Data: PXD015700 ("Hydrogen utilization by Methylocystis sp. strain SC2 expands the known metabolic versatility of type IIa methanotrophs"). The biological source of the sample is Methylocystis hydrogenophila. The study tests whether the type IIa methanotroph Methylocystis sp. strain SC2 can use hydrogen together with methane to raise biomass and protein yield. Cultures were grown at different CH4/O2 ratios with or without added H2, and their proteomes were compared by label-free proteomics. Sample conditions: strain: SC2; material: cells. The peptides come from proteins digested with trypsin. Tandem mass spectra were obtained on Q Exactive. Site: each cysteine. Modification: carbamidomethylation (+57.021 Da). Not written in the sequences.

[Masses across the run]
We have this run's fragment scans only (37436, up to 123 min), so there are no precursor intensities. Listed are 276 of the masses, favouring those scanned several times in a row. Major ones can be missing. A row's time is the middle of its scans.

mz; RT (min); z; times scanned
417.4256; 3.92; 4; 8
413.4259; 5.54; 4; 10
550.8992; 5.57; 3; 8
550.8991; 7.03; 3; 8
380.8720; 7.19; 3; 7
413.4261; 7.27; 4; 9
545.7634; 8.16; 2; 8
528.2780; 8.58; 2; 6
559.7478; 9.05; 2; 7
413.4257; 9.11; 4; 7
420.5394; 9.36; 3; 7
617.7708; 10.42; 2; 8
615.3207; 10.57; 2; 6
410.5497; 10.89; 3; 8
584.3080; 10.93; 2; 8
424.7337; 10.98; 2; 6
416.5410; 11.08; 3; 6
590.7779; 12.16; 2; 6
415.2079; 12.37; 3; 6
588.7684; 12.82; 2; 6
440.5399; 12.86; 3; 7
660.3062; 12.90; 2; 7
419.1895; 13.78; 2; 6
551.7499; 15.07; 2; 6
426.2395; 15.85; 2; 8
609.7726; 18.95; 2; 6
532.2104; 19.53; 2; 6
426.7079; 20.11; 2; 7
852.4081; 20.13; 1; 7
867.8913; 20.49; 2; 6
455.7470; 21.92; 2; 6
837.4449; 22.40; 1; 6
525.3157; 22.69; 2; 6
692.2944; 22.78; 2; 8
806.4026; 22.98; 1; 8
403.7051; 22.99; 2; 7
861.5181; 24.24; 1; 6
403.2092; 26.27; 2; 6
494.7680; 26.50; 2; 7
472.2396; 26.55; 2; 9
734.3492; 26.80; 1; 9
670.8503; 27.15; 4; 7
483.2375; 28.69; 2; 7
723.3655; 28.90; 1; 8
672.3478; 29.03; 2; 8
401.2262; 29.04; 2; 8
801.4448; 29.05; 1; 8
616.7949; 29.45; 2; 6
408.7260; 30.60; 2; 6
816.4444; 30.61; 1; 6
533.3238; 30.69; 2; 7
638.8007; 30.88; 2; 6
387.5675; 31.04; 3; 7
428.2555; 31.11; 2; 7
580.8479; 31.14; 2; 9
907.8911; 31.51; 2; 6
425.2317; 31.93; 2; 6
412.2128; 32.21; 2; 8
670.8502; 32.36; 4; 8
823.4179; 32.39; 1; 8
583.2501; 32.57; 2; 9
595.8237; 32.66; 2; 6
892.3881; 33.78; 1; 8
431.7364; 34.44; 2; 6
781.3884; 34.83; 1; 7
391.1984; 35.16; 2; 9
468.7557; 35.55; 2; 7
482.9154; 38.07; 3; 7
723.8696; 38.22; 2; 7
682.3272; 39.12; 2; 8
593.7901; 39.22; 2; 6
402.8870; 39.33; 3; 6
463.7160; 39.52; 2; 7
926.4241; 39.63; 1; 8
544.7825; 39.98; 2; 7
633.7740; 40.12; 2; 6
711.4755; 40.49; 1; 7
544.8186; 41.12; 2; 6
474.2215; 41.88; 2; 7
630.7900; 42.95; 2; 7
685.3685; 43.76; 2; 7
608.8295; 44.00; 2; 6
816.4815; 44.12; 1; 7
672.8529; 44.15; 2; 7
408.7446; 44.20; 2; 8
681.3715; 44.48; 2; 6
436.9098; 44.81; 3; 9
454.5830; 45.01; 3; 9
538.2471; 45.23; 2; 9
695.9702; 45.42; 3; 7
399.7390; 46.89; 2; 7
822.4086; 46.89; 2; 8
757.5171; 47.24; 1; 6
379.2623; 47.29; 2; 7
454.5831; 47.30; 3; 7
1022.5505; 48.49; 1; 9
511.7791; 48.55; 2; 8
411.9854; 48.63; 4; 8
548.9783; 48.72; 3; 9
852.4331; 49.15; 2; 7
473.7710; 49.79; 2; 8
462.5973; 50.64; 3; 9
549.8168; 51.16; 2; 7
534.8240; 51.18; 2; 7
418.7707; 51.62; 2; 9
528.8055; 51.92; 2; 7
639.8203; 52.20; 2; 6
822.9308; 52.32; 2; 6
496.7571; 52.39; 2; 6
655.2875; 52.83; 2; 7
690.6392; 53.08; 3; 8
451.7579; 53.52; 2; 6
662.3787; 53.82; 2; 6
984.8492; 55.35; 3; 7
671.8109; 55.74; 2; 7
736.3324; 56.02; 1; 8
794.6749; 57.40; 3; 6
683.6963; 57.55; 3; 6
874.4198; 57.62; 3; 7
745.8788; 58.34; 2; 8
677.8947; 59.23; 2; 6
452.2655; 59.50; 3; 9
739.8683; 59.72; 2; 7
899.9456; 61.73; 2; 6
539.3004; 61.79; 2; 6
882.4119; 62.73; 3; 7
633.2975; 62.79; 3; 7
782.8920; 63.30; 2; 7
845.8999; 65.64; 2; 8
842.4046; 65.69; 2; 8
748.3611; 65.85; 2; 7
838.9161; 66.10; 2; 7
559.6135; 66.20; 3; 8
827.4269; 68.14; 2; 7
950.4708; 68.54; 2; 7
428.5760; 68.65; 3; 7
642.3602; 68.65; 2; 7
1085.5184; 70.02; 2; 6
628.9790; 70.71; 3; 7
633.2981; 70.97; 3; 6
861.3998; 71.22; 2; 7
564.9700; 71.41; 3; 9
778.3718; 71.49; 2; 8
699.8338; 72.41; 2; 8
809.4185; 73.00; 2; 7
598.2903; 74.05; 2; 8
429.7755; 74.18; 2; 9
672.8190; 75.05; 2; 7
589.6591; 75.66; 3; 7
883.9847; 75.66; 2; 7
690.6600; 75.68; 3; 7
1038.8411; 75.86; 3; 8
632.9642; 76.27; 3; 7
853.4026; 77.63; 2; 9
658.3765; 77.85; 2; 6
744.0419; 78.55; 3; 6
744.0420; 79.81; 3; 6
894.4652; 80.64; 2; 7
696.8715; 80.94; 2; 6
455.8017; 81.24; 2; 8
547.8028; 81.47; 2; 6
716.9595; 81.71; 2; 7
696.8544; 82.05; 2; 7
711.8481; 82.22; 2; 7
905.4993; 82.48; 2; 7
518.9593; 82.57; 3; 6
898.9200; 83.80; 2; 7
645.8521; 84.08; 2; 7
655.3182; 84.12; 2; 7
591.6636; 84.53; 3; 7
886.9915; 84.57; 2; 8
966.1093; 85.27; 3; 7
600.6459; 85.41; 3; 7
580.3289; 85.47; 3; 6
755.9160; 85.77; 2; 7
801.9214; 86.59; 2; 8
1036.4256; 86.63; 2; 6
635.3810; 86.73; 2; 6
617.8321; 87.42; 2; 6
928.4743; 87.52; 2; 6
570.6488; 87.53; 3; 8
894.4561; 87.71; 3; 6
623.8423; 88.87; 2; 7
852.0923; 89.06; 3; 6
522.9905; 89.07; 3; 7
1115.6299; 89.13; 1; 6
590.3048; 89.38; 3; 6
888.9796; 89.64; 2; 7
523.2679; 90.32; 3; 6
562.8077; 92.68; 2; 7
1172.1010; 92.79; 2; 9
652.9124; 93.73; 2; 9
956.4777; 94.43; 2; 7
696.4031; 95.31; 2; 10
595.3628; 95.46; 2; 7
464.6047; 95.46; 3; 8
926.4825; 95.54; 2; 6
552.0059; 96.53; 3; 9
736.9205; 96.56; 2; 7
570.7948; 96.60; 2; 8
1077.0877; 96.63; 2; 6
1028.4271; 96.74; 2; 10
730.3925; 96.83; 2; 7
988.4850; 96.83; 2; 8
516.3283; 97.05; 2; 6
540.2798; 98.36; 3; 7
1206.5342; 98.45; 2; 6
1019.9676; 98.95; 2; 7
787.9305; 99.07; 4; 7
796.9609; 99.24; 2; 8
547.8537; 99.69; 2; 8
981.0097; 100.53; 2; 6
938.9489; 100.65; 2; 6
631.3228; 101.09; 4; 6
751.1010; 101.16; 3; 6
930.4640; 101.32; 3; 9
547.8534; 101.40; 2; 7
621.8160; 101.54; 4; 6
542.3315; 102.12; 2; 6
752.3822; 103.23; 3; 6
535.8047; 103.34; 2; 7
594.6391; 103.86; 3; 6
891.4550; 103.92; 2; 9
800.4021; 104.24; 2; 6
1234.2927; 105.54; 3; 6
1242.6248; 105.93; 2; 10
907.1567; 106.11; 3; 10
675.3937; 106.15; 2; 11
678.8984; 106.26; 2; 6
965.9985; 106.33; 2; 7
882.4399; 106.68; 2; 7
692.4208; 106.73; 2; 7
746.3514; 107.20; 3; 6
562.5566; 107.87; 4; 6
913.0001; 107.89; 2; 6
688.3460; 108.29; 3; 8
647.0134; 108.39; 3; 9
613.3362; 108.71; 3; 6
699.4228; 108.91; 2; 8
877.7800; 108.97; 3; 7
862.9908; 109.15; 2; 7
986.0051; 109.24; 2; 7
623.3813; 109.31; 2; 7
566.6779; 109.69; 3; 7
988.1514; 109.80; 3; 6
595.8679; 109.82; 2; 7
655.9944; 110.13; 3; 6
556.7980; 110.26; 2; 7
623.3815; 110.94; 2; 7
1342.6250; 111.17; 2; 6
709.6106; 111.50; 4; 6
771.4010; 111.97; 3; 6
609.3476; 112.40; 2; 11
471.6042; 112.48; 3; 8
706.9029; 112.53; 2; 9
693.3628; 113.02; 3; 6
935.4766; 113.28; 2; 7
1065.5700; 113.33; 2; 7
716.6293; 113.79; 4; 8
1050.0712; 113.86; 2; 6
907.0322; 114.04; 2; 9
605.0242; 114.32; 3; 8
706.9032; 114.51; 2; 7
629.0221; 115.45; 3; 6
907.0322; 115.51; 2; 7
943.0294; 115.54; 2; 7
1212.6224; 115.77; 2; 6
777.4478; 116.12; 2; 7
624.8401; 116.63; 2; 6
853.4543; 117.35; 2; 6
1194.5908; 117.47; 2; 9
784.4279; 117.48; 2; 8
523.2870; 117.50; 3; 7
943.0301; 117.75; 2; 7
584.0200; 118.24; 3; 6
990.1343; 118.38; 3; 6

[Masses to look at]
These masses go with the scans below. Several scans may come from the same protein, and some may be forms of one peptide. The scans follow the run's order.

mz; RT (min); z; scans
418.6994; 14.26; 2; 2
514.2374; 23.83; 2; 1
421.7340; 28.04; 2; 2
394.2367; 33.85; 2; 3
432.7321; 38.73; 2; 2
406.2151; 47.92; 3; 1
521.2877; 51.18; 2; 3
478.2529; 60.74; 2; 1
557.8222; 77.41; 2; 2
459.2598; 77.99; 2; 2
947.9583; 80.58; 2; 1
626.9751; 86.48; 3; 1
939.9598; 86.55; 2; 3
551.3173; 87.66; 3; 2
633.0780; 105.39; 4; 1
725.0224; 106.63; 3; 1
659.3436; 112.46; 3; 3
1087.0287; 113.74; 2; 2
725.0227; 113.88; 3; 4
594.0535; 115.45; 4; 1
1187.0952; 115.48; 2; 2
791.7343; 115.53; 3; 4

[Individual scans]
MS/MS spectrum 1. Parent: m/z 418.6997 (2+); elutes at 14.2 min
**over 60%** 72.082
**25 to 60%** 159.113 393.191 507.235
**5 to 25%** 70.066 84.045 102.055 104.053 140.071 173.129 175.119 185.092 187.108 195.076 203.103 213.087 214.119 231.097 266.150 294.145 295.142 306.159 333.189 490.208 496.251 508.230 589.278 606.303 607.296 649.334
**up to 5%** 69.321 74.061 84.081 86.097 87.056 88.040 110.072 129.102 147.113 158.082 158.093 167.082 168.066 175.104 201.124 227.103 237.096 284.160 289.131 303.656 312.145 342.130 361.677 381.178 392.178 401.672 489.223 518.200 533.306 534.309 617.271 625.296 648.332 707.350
Putative IDs:
- ETVNSMR	95%
From: TetR family transcriptional regulator (F7D13_00850, A0ABX6EDA6, Methylocystis rosea)
Assigned peaks:
ion	m/z
imm. V	72.082
y4	507.235
y3	393.191
y5	606.303
y4-NH3	490.208
b2-H2O	213.087
y1	175.119
a1	102.055
a2	203.103
y2	306.159
b2	231.097
internal TV-CO	173.129
imm. M	104.053
imm. E-H2O	84.045
y5-NH3(2+)	295.142
internal VN	214.119
y5-NH3	589.278
imm. N	87.056
y6	707.350
imm. T	74.061
y4-H2O	489.223
y5(2+)	303.656
y2-NH3	289.131
internal TV	201.124
y1-NH3	158.093
Likely also present: DPEYGTR (2+), giving y3 333.189, b3 342.130, y4 496.251, y5 625.296

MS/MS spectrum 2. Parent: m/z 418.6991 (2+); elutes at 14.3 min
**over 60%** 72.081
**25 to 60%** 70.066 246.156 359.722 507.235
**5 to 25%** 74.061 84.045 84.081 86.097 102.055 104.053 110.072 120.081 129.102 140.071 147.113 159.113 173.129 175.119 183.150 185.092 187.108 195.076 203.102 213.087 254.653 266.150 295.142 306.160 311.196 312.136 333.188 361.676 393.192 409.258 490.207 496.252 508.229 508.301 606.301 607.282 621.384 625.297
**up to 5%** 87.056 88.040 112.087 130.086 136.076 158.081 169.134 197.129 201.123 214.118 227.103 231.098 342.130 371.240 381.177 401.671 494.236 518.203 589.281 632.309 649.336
The same precursor as scan 1 and at about the same time. Recurring here: scan 1's b2, y1, y2, y3, y4 and y5.
Putative IDs:
- ETVNSMR	90%
From: TetR family transcriptional regulator (F7D13_00850, A0ABX6EDA6, Methylocystis rosea)
Assigned peaks:
ion	m/z
imm. V	72.081
y4	507.235
y3	393.192
y1	175.119
y5	606.301
b2-H2O	213.087
y4-NH3	490.207
a1	102.055
imm. E-H2O	84.045
a2	203.102
imm. M	104.053
internal TV-CO	173.129
y2	306.160
y5-NH3(2+)	295.142
imm. T	74.061
b2	231.098
internal VN	214.118
internal TV	201.123
imm. N	87.056
y5-NH3	589.281
imm. R-NH3	112.087
Likely also present: DPEYGTR (2+), giving y3 333.188, b3 342.130, y4 496.252, y5 625.297

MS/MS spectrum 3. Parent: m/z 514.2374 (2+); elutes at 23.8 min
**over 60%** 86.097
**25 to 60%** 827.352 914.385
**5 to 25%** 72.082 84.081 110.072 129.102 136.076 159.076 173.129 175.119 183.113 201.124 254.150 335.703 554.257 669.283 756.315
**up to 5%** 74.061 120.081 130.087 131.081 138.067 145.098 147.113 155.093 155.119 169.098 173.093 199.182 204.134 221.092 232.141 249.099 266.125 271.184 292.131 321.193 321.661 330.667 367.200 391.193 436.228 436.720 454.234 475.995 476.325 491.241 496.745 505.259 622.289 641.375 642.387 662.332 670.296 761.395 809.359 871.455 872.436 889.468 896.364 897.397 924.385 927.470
Putative IDs:
- ISASDYSER	99%
From: Polyphosphate kinase 2 family protein (F7D13_10360, A0ABX6ELT7, Methylocystis rosea)
Assigned peaks:
ion	m/z
imm. L/I	86.097
y8	914.385
y7	827.352
a2	173.129
y6	756.315
b2	201.124
y4	554.257
b2-H2O	183.113
y1	175.119
y5	669.283
imm. Y	136.076
b3-H2O	254.150
internal SA	159.076
internal SA-CO	131.081
y3	391.193

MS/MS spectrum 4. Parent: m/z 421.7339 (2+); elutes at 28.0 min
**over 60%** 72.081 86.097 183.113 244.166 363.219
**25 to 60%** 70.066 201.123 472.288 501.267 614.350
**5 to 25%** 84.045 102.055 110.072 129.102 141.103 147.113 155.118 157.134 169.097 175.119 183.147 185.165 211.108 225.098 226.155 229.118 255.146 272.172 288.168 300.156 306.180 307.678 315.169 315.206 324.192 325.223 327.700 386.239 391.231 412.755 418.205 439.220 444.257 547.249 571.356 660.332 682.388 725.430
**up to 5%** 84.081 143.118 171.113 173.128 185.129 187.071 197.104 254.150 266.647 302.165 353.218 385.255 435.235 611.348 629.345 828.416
Putative IDs:
- EVLDAAPK	99%
From: a variant or close relative of TetR family transcriptional regulator (F7D13_00850, A0ABX6EDA6, Methylocystis rosea)
Assigned peaks:
ion	m/z
imm. L/I	86.097
y2	244.166
imm. V	72.081
imm. P	70.066
a2	201.123
y5	501.267
y6	614.350
y4	386.239
b2	229.118
y2-H2O	226.155
b2-H2O	211.108
imm. E-H2O	84.045
y3	315.206
internal LDA	300.156
y1	147.113
y6(2+)	307.678
b4-H2O	439.220
b3-H2O	324.192
a1	102.055
y1-H2O	129.102
internal AP	169.097
internal AP-CO	141.103
imm. K-NH3	84.081
internal DA	187.071

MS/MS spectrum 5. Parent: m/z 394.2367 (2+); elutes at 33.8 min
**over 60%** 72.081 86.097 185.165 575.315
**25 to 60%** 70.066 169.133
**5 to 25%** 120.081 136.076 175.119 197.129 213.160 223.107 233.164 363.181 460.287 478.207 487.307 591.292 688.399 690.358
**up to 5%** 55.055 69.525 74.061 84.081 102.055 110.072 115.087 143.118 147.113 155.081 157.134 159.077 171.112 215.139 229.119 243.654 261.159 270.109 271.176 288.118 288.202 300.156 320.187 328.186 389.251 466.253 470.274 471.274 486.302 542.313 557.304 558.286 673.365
Putative IDs:
- VIDATLR	99%
From: TetR family transcriptional regulator (F7D13_00850, A0ABX6EDA6, Methylocystis rosea)
Assigned peaks:
ion	m/z
imm. L/I	86.097
y5	575.315
a2	185.165
imm. V	72.081
y4	460.287
y1	175.119
internal TL-H2O	197.129
b2	213.160
y6	688.399
y3	389.251
internal IDA	300.156
y2-NH3	271.176
y5-H2O	557.304
imm. T	74.061
internal TL	215.139
b3	328.186
y2	288.202
internal DAT	288.118
internal ID	229.119
internal DAT-H2O	270.109
y5-NH3	558.286

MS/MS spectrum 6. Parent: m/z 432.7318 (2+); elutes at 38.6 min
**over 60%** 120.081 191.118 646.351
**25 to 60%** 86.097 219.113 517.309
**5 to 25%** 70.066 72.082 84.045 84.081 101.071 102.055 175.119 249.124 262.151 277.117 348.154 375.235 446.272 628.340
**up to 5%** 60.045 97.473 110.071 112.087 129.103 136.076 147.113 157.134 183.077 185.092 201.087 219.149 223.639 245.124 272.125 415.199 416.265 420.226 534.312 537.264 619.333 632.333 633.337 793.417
Putative IDs:
- AFEAALSR	99%
From: Polyphosphate kinase 2 family protein (F7D13_10360, A0ABX6ELT7, Methylocystis rosea)
Assigned peaks:
ion	m/z
a2	191.118
imm. F	120.081
y6	646.351
y5	517.309
b2	219.113
imm. L/I	86.097
y4	446.272
y1	175.119
y2	262.151
y3	375.235
imm. E-H2O	84.045
y6-H2O	628.340
internal FE	277.117
b3	348.154
imm. E	102.055
internal FE-CO	249.124
y2-NH3	245.124
imm. S	60.045
y4(2+)	223.639
internal EA-H2O	183.077
internal EAA	272.125
internal EA	201.087
y7	793.417
imm. R-NH3	112.087

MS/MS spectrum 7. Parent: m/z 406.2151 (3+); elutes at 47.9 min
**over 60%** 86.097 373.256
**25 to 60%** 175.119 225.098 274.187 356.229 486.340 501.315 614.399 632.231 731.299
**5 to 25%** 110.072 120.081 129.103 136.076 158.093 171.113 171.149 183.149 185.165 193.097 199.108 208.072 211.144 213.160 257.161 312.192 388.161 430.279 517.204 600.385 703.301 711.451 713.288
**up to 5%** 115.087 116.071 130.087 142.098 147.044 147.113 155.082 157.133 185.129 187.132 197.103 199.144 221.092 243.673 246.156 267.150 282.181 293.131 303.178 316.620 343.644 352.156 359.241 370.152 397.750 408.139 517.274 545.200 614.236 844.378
Putative IDs:
- SHYEDVLVVR	99%
From: Polyphosphate kinase 2 family protein (F7D13_10360, A0ABX6ELT7, Methylocystis rosea)
Assigned peaks:
ion	m/z
y3	373.256
imm. L/I	86.097
b5	632.231
y4	486.340
y3-NH3	356.229
y2	274.187
y1	175.119
b2	225.098
b6	731.299
b3	388.161
internal VL-CO	185.165
b4	517.204
imm. Y	136.076
y2-NH3	257.161
a6	703.301
imm. H	110.072
internal VV-CO	171.149
internal VL	213.160
b6-H2O	713.288
y1-NH3	158.093
internal VV	199.144
y4(2+)	243.673
internal YED	408.139
internal HYED	545.200
a2	197.103
y3(2+)	187.132
b7	844.378
b5(2+)	316.620
b3-H2O	370.152

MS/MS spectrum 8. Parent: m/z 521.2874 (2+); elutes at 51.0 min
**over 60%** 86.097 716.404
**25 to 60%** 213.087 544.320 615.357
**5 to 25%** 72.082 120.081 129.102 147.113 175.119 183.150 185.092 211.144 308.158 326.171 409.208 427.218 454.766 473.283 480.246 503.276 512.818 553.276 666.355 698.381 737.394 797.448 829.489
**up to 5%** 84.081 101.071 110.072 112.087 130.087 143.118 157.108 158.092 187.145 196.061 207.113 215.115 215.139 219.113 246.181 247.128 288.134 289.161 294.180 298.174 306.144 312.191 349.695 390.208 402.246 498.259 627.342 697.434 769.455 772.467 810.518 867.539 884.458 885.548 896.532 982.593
Putative IDs:
- DPLTAAALNR	99%
From: TetR family transcriptional regulator (F7D13_00850, A0ABX6EDA6, Methylocystis rosea)
Assigned peaks:
ion	m/z
imm. L/I	86.097
y7	716.404
y6	615.357
b2	213.087
y5	544.320
a2	185.092
y8	829.489
b3	326.171
y1	175.119
y4	473.283
internal PL-CO	183.150
b4-H2O	409.208
b4	427.218
b3-H2O	308.158
internal PL	211.144
y9-H2O(2+)	454.766
b5-H2O	480.246
y3	402.246
imm. R-NH3	112.087
internal LT-CO	187.145
y1-H2O	157.108
internal LT	215.139
y1-NH3	158.092
b5	498.259
internal PLT	312.191
y2	289.161
internal PLT-H2O	294.180
a3	298.174
Likely also present: RITLNVIGR (2+), giving b6 697.434, y7 772.467, b7 810.518, b8 867.539, y8 885.548

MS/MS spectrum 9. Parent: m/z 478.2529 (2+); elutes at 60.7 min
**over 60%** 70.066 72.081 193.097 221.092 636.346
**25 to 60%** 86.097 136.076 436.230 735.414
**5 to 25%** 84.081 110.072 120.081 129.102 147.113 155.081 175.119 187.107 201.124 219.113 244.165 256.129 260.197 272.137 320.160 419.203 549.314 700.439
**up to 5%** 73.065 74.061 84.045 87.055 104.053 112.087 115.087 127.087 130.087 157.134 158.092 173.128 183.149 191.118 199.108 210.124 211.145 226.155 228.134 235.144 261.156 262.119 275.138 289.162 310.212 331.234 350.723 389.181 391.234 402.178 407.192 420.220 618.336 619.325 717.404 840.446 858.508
Putative IDs:
- GYVSIFNR	99%
From: Polyphosphate kinase 2 family protein (F7D13_10360, A0ABX6ELT7, Methylocystis rosea)
Assigned peaks:
ion	m/z
y5	636.346
a2	193.097
imm. V	72.081
b2	221.092
imm. Y	136.076
imm. L/I	86.097
y6	735.414
y3	436.230
imm. F	120.081
y4	549.314
y1	175.119
internal VS	187.107
b3	320.160
y3-NH3	419.203
y2-NH3	272.137
internal SI	201.124
y2	289.162
b4-H2O	389.181
internal SI-CO	173.128
y5-H2O	618.336
y1-NH3	158.092
y5-NH3	619.325
imm. R-NH3	112.087
internal FN	262.119
imm. N	87.055
y6-H2O	717.404
b4	407.192

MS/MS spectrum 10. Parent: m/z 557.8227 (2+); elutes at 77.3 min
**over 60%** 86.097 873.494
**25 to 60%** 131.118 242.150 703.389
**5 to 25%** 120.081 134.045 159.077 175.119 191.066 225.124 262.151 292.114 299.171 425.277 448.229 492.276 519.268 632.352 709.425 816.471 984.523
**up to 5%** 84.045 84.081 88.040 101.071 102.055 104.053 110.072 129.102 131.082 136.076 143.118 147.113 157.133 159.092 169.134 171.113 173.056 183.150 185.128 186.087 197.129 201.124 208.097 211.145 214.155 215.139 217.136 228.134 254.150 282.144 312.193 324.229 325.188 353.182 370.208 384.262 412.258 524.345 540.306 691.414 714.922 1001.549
Putative IDs:
- LQGLALAWSR	99%
From: TetR family transcriptional regulator (F7D13_00850, A0ABX6EDA6, Methylocystis rosea)
Assigned peaks:
ion	m/z
imm. L/I	86.097
y8	873.494
b2	242.150
y6	703.389
b3	299.171
y5	632.352
y4	519.268
b2-NH3	225.124
y9-H2O(2+)	492.276
y1	175.119
y2	262.151
y7	816.471
y9-NH3	984.523
y3	448.229
internal LA-CO	157.133
imm. Q	101.071
imm. Q-NH3	84.045
b3-NH3	282.144
internal GL	171.113
internal GL-CO	143.118
a4	384.262
a2	214.155
internal QG	186.087
imm. W	159.092
y9	1001.549
internal LA	185.128
b4	412.258
internal QGLA	370.208

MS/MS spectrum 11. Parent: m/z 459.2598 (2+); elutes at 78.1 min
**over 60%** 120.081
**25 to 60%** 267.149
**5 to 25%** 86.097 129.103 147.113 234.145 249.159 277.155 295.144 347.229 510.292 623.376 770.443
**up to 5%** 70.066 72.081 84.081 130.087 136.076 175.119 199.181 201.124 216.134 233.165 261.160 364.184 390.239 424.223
Putative IDs:
- FFLYISK	99%
From: Polyphosphate kinase 2 family protein (F7D13_10360, A0ABX6ELT7, Methylocystis rosea)
Assigned peaks:
ion	m/z
imm. F	120.081
a2	267.149
y5	623.376
y2	234.145
imm. L/I	86.097
y3	347.229
internal LY	277.155
y4	510.292
b2	295.144
y6	770.443
internal LY-CO	249.159
y1-H2O	129.103
y1	147.113
internal FLY	424.223
internal FL	261.160
y2-H2O	216.134
imm. K-NH3	84.081
internal FL-CO	233.165
imm. Y	136.076
internal LYI	390.239
y1-NH3	130.087
internal IS	201.124
internal YIS	364.184

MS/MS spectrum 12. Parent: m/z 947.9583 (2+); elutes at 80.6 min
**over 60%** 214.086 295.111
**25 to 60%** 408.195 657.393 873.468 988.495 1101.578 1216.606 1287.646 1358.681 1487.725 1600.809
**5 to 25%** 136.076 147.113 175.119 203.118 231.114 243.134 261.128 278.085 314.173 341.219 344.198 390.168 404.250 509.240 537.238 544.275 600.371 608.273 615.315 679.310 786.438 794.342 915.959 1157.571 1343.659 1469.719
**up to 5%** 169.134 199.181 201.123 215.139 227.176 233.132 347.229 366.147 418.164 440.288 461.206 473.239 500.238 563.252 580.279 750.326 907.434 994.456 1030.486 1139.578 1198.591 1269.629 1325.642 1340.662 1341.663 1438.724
Putative IDs:
- FM(ox)LEAADIDSEGPVGSLK	99%
From: TetR family transcriptional regulator (F7D13_00850, A0ABX6EDA6, Methylocystis rosea)
Assigned peaks:
ion	m/z
b2	295.111
y13	1287.646
y10	988.495
y12	1216.606
y14	1358.681
y16	1600.809
y7	657.393
y9	873.468
b3	408.195
y11	1101.578
y15	1487.725
y4	404.250
b4	537.238
y6	600.371
b2-CH4SO	231.114
internal LEA	314.173
internal M(ox)LE	390.168
b5	608.273
internal M(ox)L	261.128
internal LE	243.134
y8	786.438
b7	794.342
y1	147.113
b3-CH4SO	344.198
a4	509.240
y15-H2O	1469.719
b6	679.310
b6-CH4SO	615.315
p-CH4SO(2+)	915.959
b5-CH4SO	544.275
a5	580.279
internal M(ox)LEA	461.206
b4-CH4SO	473.239
internal SL	201.123
internal M(ox)L-CO	233.132
internal LE-CO	215.139
y12-H2O	1198.591
y13-H2O	1269.629
y3	347.229
y14-NH3	1341.663
y14-H2O	1340.662

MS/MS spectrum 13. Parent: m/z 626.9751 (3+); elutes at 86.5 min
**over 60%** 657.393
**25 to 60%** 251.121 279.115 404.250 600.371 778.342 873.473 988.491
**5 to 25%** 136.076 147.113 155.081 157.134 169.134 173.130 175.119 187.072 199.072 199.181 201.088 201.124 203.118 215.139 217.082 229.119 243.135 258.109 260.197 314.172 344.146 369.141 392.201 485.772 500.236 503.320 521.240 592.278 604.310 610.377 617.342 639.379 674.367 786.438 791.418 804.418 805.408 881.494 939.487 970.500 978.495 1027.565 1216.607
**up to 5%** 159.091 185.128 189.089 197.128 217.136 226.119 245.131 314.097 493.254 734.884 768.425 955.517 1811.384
Against scan 12, the neutral mass is about 16.00 Da lighter. Recurring here: that scan's y1, y4, y6, y7, y8, y9, y10 and y12. Shifted by that mass: scan 12's b2 to 279.115, b3 to 392.201, b4 to 521.240, b5 to 592.278, b7 to 778.342.
Putative IDs:
- FMLEAADIDSEGPVGSLK	99%
From: TetR family transcriptional regulator (F7D13_00850, A0ABX6EDA6, Methylocystis rosea)
Assigned peaks:
ion	m/z
y7	657.393
y10	988.491
b7	778.342
a2	251.121
y4	404.250
y6	600.371
y9	873.473
b2	279.115
y8	786.438
internal LEA	314.172
internal GP	155.081
internal SL	201.124
internal DI	229.119
internal LE	243.135
internal LE-CO	215.139
b5	592.278
internal PV-CO	169.134
internal EA	201.088
y1	147.113
internal SE-H2O	199.072
internal AD	187.072
b3	392.201
y7-H2O	639.379
internal SE	217.082
internal DID	344.146
y5	503.320
internal SL-CO	173.130
internal AAD	258.109
b4	521.240
y12	1216.607
y2	260.197
internal ML	245.131
internal ML-CO	217.136
y8-H2O	768.425
internal PV	197.128
internal SE-CO	189.089

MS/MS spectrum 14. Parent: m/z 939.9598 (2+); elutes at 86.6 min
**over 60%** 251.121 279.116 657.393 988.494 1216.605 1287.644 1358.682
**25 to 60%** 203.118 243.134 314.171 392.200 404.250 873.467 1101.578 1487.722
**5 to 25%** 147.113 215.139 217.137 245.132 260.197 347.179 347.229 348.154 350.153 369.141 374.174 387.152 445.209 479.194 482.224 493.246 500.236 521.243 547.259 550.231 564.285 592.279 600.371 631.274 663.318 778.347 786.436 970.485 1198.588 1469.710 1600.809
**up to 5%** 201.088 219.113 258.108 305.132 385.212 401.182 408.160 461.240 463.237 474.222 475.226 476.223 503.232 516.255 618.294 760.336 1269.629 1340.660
The same neutral mass as scan 13, at another charge and at about the same time. Recurring here: that scan's y2, y4, y6, y7, y8, y9, y10 and y12.
Putative IDs:
- FMLEAADIDSEGPVGSLK	99%
From: TetR family transcriptional regulator (F7D13_00850, A0ABX6EDA6, Methylocystis rosea)
Assigned peaks:
ion	m/z
b2	279.116
y10	988.494
y13	1287.644
y12	1216.605
a2	251.121
y14	1358.682
y7	657.393
y9	873.467
y11	1101.578
y15	1487.722
internal LE	243.134
y4	404.250
b3	392.200
internal LEA	314.171
y6	600.371
y16	1600.809
b4	521.243
y8	786.436
internal MLE	374.174
b7	778.347
b5	592.279
internal LE-CO	215.139
y15-H2O	1469.710
internal ML	245.132
internal MLEA	445.209
b6	663.318
a5	564.285
internal ML-CO	217.137
y3	347.229
a4	493.246
internal EAAD	387.152
y2	260.197
y1	147.113
y12-H2O	1198.588
y10-H2O	970.485
y13-H2O	1269.629
internal AAD	258.108
y14-H2O	1340.660
b4-H2O	503.232
b7-H2O	760.336
internal EA	201.088

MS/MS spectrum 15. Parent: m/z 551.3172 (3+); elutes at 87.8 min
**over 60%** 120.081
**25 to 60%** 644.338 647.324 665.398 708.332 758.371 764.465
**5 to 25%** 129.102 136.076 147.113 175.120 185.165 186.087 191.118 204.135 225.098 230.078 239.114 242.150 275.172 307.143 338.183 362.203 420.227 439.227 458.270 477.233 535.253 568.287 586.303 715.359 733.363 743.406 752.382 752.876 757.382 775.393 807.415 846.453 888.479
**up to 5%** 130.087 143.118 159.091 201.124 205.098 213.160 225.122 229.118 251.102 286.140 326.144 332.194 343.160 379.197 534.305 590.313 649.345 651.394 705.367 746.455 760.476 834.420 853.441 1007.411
Putative IDs:
- THSLLIVLQGIDSAGK	99%
From: Polyphosphate kinase 2 family protein (F7D13_10360, A0ABX6ELT7, Methylocystis rosea)
Assigned peaks:
ion	m/z
b6	665.398
b7	764.465
y8-NH3	758.371
y9	888.479
y1-H2O	129.102
y8	775.393
y5	477.233
y4	362.203
y1	147.113
b4	439.227
internal HSL	338.183
b2	239.114
y3	275.172
y2	204.135
y8-H2O	757.382
b3	326.144
y1-NH3	130.087
internal GID	286.140
y8-H2O(2+)	379.197
b7-H2O	746.455
b5-H2O	534.305
y6	590.313

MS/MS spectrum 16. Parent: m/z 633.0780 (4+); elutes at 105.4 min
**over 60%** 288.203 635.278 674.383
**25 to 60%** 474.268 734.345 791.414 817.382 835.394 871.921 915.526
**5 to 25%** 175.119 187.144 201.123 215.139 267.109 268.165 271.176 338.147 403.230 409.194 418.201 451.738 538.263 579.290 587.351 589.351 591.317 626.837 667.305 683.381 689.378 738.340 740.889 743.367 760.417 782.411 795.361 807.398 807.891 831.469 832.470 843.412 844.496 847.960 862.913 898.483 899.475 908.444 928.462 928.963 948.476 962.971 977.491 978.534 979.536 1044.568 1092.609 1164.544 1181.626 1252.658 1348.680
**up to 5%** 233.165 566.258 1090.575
Putative IDs:
- REFSDVTLTDIAHEAGISLADLR	99%
From: TetR family transcriptional regulator (F7D13_00850, A0ABX6EDA6, Methylocystis rosea)
Assigned peaks:
ion	m/z
y2	288.203
b5	635.278
y6	674.383
b16(2+)	871.921
y4	474.268
y15(2+)	791.414
b6	734.345
b7	835.394
b7-H2O	817.382
y9	915.526
y10	1044.568
y5	587.351
y8	844.496
b14(2+)	807.891
internal TL-CO	187.144
b18-H2O(2+)	962.971
y11(2+)	591.317
y16(2+)	847.960
y14(2+)	740.889
y1	175.119
y3	403.230
y11	1181.626
b15(2+)	843.412
internal VT	201.123
b7(2+)	418.201
y17(2+)	898.483
b7-H2O(2+)	409.194
b12	1348.680
b8	948.476
b13(2+)	743.367
y12(2+)	626.837
b10	1164.544
internal TL	215.139
b17(2+)+i	928.963
y12	1252.658
a7	807.398
y13(2+)	683.381
internal AHE	338.147
b17(2+)	928.462
internal HE	267.109
y15-H2O(2+)	782.411
y2-NH3	271.176
b16-H2O(2+)	862.913

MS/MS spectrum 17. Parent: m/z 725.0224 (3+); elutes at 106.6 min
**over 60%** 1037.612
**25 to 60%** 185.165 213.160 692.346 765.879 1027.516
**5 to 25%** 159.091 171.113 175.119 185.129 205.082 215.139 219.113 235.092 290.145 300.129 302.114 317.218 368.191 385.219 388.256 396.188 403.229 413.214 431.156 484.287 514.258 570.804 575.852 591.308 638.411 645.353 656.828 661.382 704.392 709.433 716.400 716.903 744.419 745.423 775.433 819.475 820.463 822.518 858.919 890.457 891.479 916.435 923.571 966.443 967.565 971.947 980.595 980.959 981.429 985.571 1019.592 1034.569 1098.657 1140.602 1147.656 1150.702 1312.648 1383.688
Putative IDs:
- VLEDWFAGDIHDALSTLDR	99%
From: TetR family transcriptional regulator (F7D13_00850, A0ABX6EDA6, Methylocystis rosea)
Assigned peaks:
ion	m/z
a2	185.165
y13(2+)	692.346
y14(2+)	765.879
b2	213.160
y9	1027.516
y8	890.457
imm. W	159.091
y17(2+)	980.959
y3-H2O	385.219
y13	1383.688
y2	290.145
y1	175.119
y9(2+)	514.258
y5	591.308
y7	775.433
y12	1312.648
y12(2+)	656.828
y16(2+)	916.435
y15(2+)	858.919
internal EDW	431.156
y17-H2O(2+)	971.947
y10	1140.602
internal FA	219.113
y10(2+)	570.804
y3	403.229
internal DW	302.114
internal TL	215.139
internal AL	185.129
y6	704.392

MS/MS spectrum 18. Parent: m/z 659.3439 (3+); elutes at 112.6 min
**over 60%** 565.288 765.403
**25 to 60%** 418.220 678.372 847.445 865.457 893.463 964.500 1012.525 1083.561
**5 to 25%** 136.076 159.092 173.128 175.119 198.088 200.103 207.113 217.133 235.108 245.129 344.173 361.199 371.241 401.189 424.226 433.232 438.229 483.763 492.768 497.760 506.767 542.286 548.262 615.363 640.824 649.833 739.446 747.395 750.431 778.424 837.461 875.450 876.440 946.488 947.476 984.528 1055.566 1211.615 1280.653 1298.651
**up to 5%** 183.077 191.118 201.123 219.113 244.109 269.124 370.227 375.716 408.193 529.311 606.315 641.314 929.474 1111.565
Putative IDs:
- LTRPFYSFAQSLFGWR	99%
From: TetR family transcriptional regulator (F7D13_00850, A0ABX6EDA6, Methylocystis rosea)
Assigned peaks:
ion	m/z
y6	765.403
y4	565.288
y7	893.463
b7	865.457
y3	418.220
y5	678.372
b8	1012.525
b7-H2O	847.445
b9	1083.561
y8	964.500
a8	984.528
y7-NH3	876.440
a9	1055.566
b6	778.424
y1	175.119
imm. Y	136.076
b7-H2O(2+)	424.226
b9(2+)	542.286
b8-H2O(2+)	497.760
internal PF-CO	217.133
internal PF	245.129
y7-H2O(2+)	438.229
b7(2+)	433.232
b5	615.363
internal AQ	200.103
a7	837.461
y7-H2O	875.450
y8-NH3	947.476
b8(2+)	506.767
b3	371.241
internal SL-CO	173.128
y4-NH3	548.262
internal SF	235.108
internal SF-CO	207.113
a6	750.431
y2	361.199
b11-H2O	1280.653
imm. W	159.092
b10	1211.615
y6-H2O	747.395
b11(2+)	649.833
y8-H2O	946.488
b11-H2O(2+)	640.824
b11	1298.651
y3-NH3	401.189
y2-NH3	344.173
y9	1111.565
internal FA-CO	191.118
internal SL	201.123
internal FA	219.113
internal GW	244.109
b11-NH3(2+)	641.314
internal PFY	408.193
b10(2+)	606.315

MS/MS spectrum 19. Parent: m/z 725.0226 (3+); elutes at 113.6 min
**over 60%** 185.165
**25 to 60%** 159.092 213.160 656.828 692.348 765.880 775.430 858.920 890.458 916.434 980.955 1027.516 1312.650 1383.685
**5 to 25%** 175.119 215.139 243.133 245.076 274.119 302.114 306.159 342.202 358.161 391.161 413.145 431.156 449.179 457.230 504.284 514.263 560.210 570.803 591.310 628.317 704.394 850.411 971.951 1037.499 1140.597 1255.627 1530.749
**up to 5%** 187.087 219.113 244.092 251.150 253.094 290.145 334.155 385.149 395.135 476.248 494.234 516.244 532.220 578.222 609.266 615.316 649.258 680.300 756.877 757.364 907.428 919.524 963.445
The same precursor as scan 17, but 7 min later. Recurring here: scan 17's y12, y12(2+), y13, y13(2+), y14(2+), y15(2+), y16(2+) and y17(2+).
Putative IDs:
- VLEDWFAGDIHDALSTLDR	99%
From: TetR family transcriptional regulator (F7D13_00850, A0ABX6EDA6, Methylocystis rosea)
Assigned peaks:
ion	m/z
a2	185.165
y14(2+)	765.880
y9	1027.516
b2	213.160
y13(2+)	692.348
y8	890.458
y17(2+)	980.955
y12	1312.650
imm. W	159.092
y7	775.430
y15(2+)	858.920
y13	1383.685
y12(2+)	656.828
y16(2+)	916.434
y9(2+)	514.263
y5	591.310
y1	175.119
y10	1140.597
y10(2+)	570.803
y17-H2O(2+)	971.951
internal EDW	431.156
internal DW	302.114
y6	704.394
internal LED	358.161
y18(2+)	1037.499
internal EDW-H2O	413.145
internal FAGD	391.161
b4	457.230
internal DWF	449.179
y14	1530.749
y15-NH3(2+)	850.411
internal LE	243.133
internal TL	215.139
internal DW-CO	274.119
y11	1255.627
internal WF-CO	306.159
internal ED	245.076
b3	342.202
y11(2+)	628.317
internal EDWF	578.222
y2	290.145
y14-H2O(2+)	756.877
internal AGD	244.092
internal WF	334.155
internal FA	219.113
internal IH	251.150
y16-H2O(2+)	907.428
y14-NH3(2+)	757.364
internal HD	253.094

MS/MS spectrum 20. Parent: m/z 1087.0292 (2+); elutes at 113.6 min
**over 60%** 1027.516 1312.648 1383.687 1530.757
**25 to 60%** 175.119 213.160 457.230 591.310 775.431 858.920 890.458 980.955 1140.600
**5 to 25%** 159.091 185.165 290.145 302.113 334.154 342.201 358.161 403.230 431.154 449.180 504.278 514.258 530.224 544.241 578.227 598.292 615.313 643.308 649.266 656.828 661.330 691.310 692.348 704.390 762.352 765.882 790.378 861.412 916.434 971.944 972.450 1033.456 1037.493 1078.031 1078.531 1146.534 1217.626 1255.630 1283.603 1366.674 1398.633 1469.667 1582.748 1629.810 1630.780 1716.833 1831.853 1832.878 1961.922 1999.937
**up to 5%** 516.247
Same neutral mass as scan 17, in a different charge state, but 7 min later. Recurring here: that scan's y12, y12(2+), y13, y13(2+), y14(2+), y15(2+), y16(2+) and y17(2+).
Putative IDs:
- VLEDWFAGDIHDALSTLDR	99%
From: TetR family transcriptional regulator (F7D13_00850, A0ABX6EDA6, Methylocystis rosea)
Assigned peaks:
ion	m/z
y13	1383.687
y12	1312.648
y9	1027.516
y14	1530.757
y10	1140.600
y7	775.431
y8	890.458
y1	175.119
y15(2+)	858.920
y5	591.310
b2	213.160
b4	457.230
y17(2+)	980.955
y11	1255.630
a2	185.165
a5	615.313
y14(2+)	765.882
b5	643.308
y16(2+)	916.434
y13(2+)	692.348
b6	790.378
y6	704.390
y15	1716.833
b12	1398.633
internal LED	358.161
p-H2O(2+)+i	1078.531
b7	861.412
b9	1033.456
y18(2+)	1037.493
imm. W	159.091
y4	504.278
y17-NH3(2+)	972.450
b14	1582.748
internal DW	302.113
internal EDW	431.154
p-H2O(2+)	1078.031
b3	342.201
b11	1283.603
y9(2+)	514.258
y16	1831.853
y3	403.230
internal DWF	449.180
y17-H2O(2+)	971.944
internal LEDW	544.241
b13	1469.667
internal EDWF	578.227
internal WF	334.154
y2	290.145
y12(2+)	656.828

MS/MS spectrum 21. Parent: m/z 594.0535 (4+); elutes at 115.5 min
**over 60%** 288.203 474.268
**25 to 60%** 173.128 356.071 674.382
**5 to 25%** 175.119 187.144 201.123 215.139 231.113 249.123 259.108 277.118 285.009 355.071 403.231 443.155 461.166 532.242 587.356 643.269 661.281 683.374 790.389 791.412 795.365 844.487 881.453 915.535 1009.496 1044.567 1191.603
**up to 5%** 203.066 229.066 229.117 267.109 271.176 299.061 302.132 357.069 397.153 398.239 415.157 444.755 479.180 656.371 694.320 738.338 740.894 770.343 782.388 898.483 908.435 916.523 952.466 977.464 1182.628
Relative to scan 16, this peptide measures about 156.10 Da lighter. Shared peaks include scan 16's y6, y8, y9, y10, y13(2+), y14(2+), y15(2+) and y17(2+). Shifted by that mass: scan 16's b5 to 479.180 (b4 here).
Putative IDs:
- EFSDVTLTDIAHEAGISLADLR	99%
From: TetR family transcriptional regulator (F7D13_00850, A0ABX6EDA6, Methylocystis rosea)
Assigned peaks:
ion	m/z
y2	288.203
y4	474.268
y6	674.382
internal VT-CO	173.128
a2	249.123
internal VT	201.123
y5	587.356
b4-H2O	461.166
y3	403.231
internal TL-CO	187.144
internal TL	215.139
y15(2+)	791.412
y1	175.119
b6-H2O	661.281
b2-H2O	259.108
y13(2+)	683.374
y8	844.487
y10	1044.567
b2	277.118
y9	915.535
y17(2+)	898.483
b4	479.180
y6-H2O	656.371
y14(2+)	740.894
internal SDV	302.132
y2-NH3	271.176
internal HE	267.109
internal SD	203.066
internal DI	229.117

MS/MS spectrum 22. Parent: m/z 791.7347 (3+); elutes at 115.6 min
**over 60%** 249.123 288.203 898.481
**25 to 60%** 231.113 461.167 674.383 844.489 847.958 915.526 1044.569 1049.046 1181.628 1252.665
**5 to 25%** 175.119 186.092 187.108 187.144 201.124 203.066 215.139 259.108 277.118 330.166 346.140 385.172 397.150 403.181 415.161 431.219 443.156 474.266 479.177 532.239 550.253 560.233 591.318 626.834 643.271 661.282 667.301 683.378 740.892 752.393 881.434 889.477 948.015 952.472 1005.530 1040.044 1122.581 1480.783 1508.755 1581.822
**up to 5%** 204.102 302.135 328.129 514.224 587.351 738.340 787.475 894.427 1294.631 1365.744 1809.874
Same neutral mass as scan 21, in a different charge state and at about the same time. Shared peaks include that scan's y5, y6, y8, y9, y10, y13(2+), y14(2+) and y17(2+).
Putative IDs:
- EFSDVTLTDIAHEAGISLADLR	99%
From: TetR family transcriptional regulator (F7D13_00850, A0ABX6EDA6, Methylocystis rosea)
Assigned peaks:
ion	m/z
y17(2+)	898.481
y2	288.203
a2	249.123
y20(2+)	1049.046
y9	915.526
y16(2+)	847.958
b4-H2O	461.167
y11	1181.628
y10	1044.569
y12	1252.665
y8	844.489
y6	674.383
y18(2+)	948.015
b2-H2O	259.108
y11(2+)	591.318
y19(2+)	1005.530
b3-H2O	346.140
b2	277.118
y14(2+)	740.892
b6-H2O	661.282
y13(2+)	683.378
y12(2+)	626.834
b4	479.177
internal SD	203.066
y15	1581.822
y1	175.119
y17-H2O(2+)	889.477
y20-H2O(2+)	1040.044
internal LTD	330.166
y4	474.266
y14	1480.783
internal TL	215.139
internal TL-CO	187.144
internal VT	201.124
b5-H2O	560.233
internal SDVT	403.181
y21(2+)	1122.581
y5	587.351
y13	1365.744
internal SDV	302.135

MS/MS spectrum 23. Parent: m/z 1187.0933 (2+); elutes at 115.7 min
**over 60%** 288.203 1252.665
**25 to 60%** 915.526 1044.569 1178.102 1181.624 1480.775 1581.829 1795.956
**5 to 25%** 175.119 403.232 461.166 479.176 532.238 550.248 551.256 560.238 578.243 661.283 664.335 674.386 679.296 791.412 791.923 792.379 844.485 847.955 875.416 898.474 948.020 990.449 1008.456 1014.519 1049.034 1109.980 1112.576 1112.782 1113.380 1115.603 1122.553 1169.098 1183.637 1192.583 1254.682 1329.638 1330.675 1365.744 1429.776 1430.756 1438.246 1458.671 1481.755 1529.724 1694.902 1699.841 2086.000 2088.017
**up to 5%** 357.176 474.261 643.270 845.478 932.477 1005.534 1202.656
Same neutral mass as scan 22, in a different charge state and at about the same time. Shared peaks include that scan's y13, y14, y15, y16(2+), y17(2+), y18(2+), y19(2+) and y20(2+).
Putative IDs:
- EFSDVTLTDIAHEAGISLADLR	99%
From: TetR family transcriptional regulator (F7D13_00850, A0ABX6EDA6, Methylocystis rosea)
Assigned peaks:
ion	m/z
y2	288.203
y12	1252.665
y11	1181.624
p-H2O(2+)	1178.102
y15	1581.829
y9	915.526
y10	1044.569
y14	1480.775
y17	1795.956
y6	674.386
b20	2086.000
y13	1365.744
y18(2+)	948.020
y16	1694.902
y1	175.119
y8	844.485
b4	479.176
y17(2+)	898.474
b6-H2O	661.283
b9	1008.456
b4-H2O	461.166
y20(2+)	1049.034
b5	578.243
b12	1329.638
b13	1458.671
y16(2+)	847.955
y3	403.232
b9-H2O	990.449
b16	1699.841
b8-H2O	875.416
b14	1529.724
y15(2+)	791.412
a5	550.248
b7	792.379
b11	1192.583
b5-H2O	560.238
b6	679.296
y4	474.261
y19(2+)	1005.534

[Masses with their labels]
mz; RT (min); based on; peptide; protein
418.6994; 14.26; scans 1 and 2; ETVNSMR; TetR family transcriptional regulator (A0ABX6EDA6)
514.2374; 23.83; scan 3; ISASDYSER; Polyphosphate kinase 2 family protein (A0ABX6ELT7)
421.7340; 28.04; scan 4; EVLDAAPK; a variant or close relative of TetR family transcriptional regulator (A0ABX6EDA6)
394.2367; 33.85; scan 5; VIDATLR; TetR family transcriptional regulator (A0ABX6EDA6)
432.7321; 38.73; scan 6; AFEAALSR; Polyphosphate kinase 2 family protein (A0ABX6ELT7)
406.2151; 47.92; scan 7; SHYEDVLVVR; Polyphosphate kinase 2 family protein (A0ABX6ELT7)
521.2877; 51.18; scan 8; DPLTAAALNR; TetR family transcriptional regulator (A0ABX6EDA6)
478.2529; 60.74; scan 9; GYVSIFNR; Polyphosphate kinase 2 family protein (A0ABX6ELT7)
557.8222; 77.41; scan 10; LQGLALAWSR; TetR family transcriptional regulator (A0ABX6EDA6)
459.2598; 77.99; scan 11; FFLYISK; Polyphosphate kinase 2 family protein (A0ABX6ELT7)
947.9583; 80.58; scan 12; FM(ox)LEAADIDSEGPVGSLK; TetR family transcriptional regulator (A0ABX6EDA6)
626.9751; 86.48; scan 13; FMLEAADIDSEGPVGSLK; TetR family transcriptional regulator (A0ABX6EDA6)
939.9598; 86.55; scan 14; FMLEAADIDSEGPVGSLK; TetR family transcriptional regulator (A0ABX6EDA6)
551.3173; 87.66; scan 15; THSLLIVLQGIDSAGK; Polyphosphate kinase 2 family protein (A0ABX6ELT7)
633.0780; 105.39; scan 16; REFSDVTLTDIAHEAGISLADLR; TetR family transcriptional regulator (A0ABX6EDA6)
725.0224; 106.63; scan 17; VLEDWFAGDIHDALSTLDR; TetR family transcriptional regulator (A0ABX6EDA6)
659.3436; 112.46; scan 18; LTRPFYSFAQSLFGWR; TetR family transcriptional regulator (A0ABX6EDA6)
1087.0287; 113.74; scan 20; VLEDWFAGDIHDALSTLDR; TetR family transcriptional regulator (A0ABX6EDA6)
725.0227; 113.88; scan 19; VLEDWFAGDIHDALSTLDR; TetR family transcriptional regulator (A0ABX6EDA6)
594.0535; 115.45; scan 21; EFSDVTLTDIAHEAGISLADLR; TetR family transcriptional regulator (A0ABX6EDA6)
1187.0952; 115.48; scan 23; EFSDVTLTDIAHEAGISLADLR; TetR family transcriptional regulator (A0ABX6EDA6)
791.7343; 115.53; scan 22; EFSDVTLTDIAHEAGISLADLR; TetR family transcriptional regulator (A0ABX6EDA6)

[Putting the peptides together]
- Scans 1, 2, 4, 5, 8, 10, 12, 13, 14, 16, 17, 18, 19, 20, 21, 22 and 23: 10 peptides of TetR family transcriptional regulator (F7D13_00850, A0ABX6EDA6, Methylocystis rosea) or of its close relatives.
- Scans 3, 6, 7, 9, 11 and 15: 6 peptides of Polyphosphate kinase 2 family protein (F7D13_10360, A0ABX6ELT7, Methylocystis rosea). These scans cover residues 57-72, 117-134, 169-175, 195-203 and 212-219 of its 284 residues.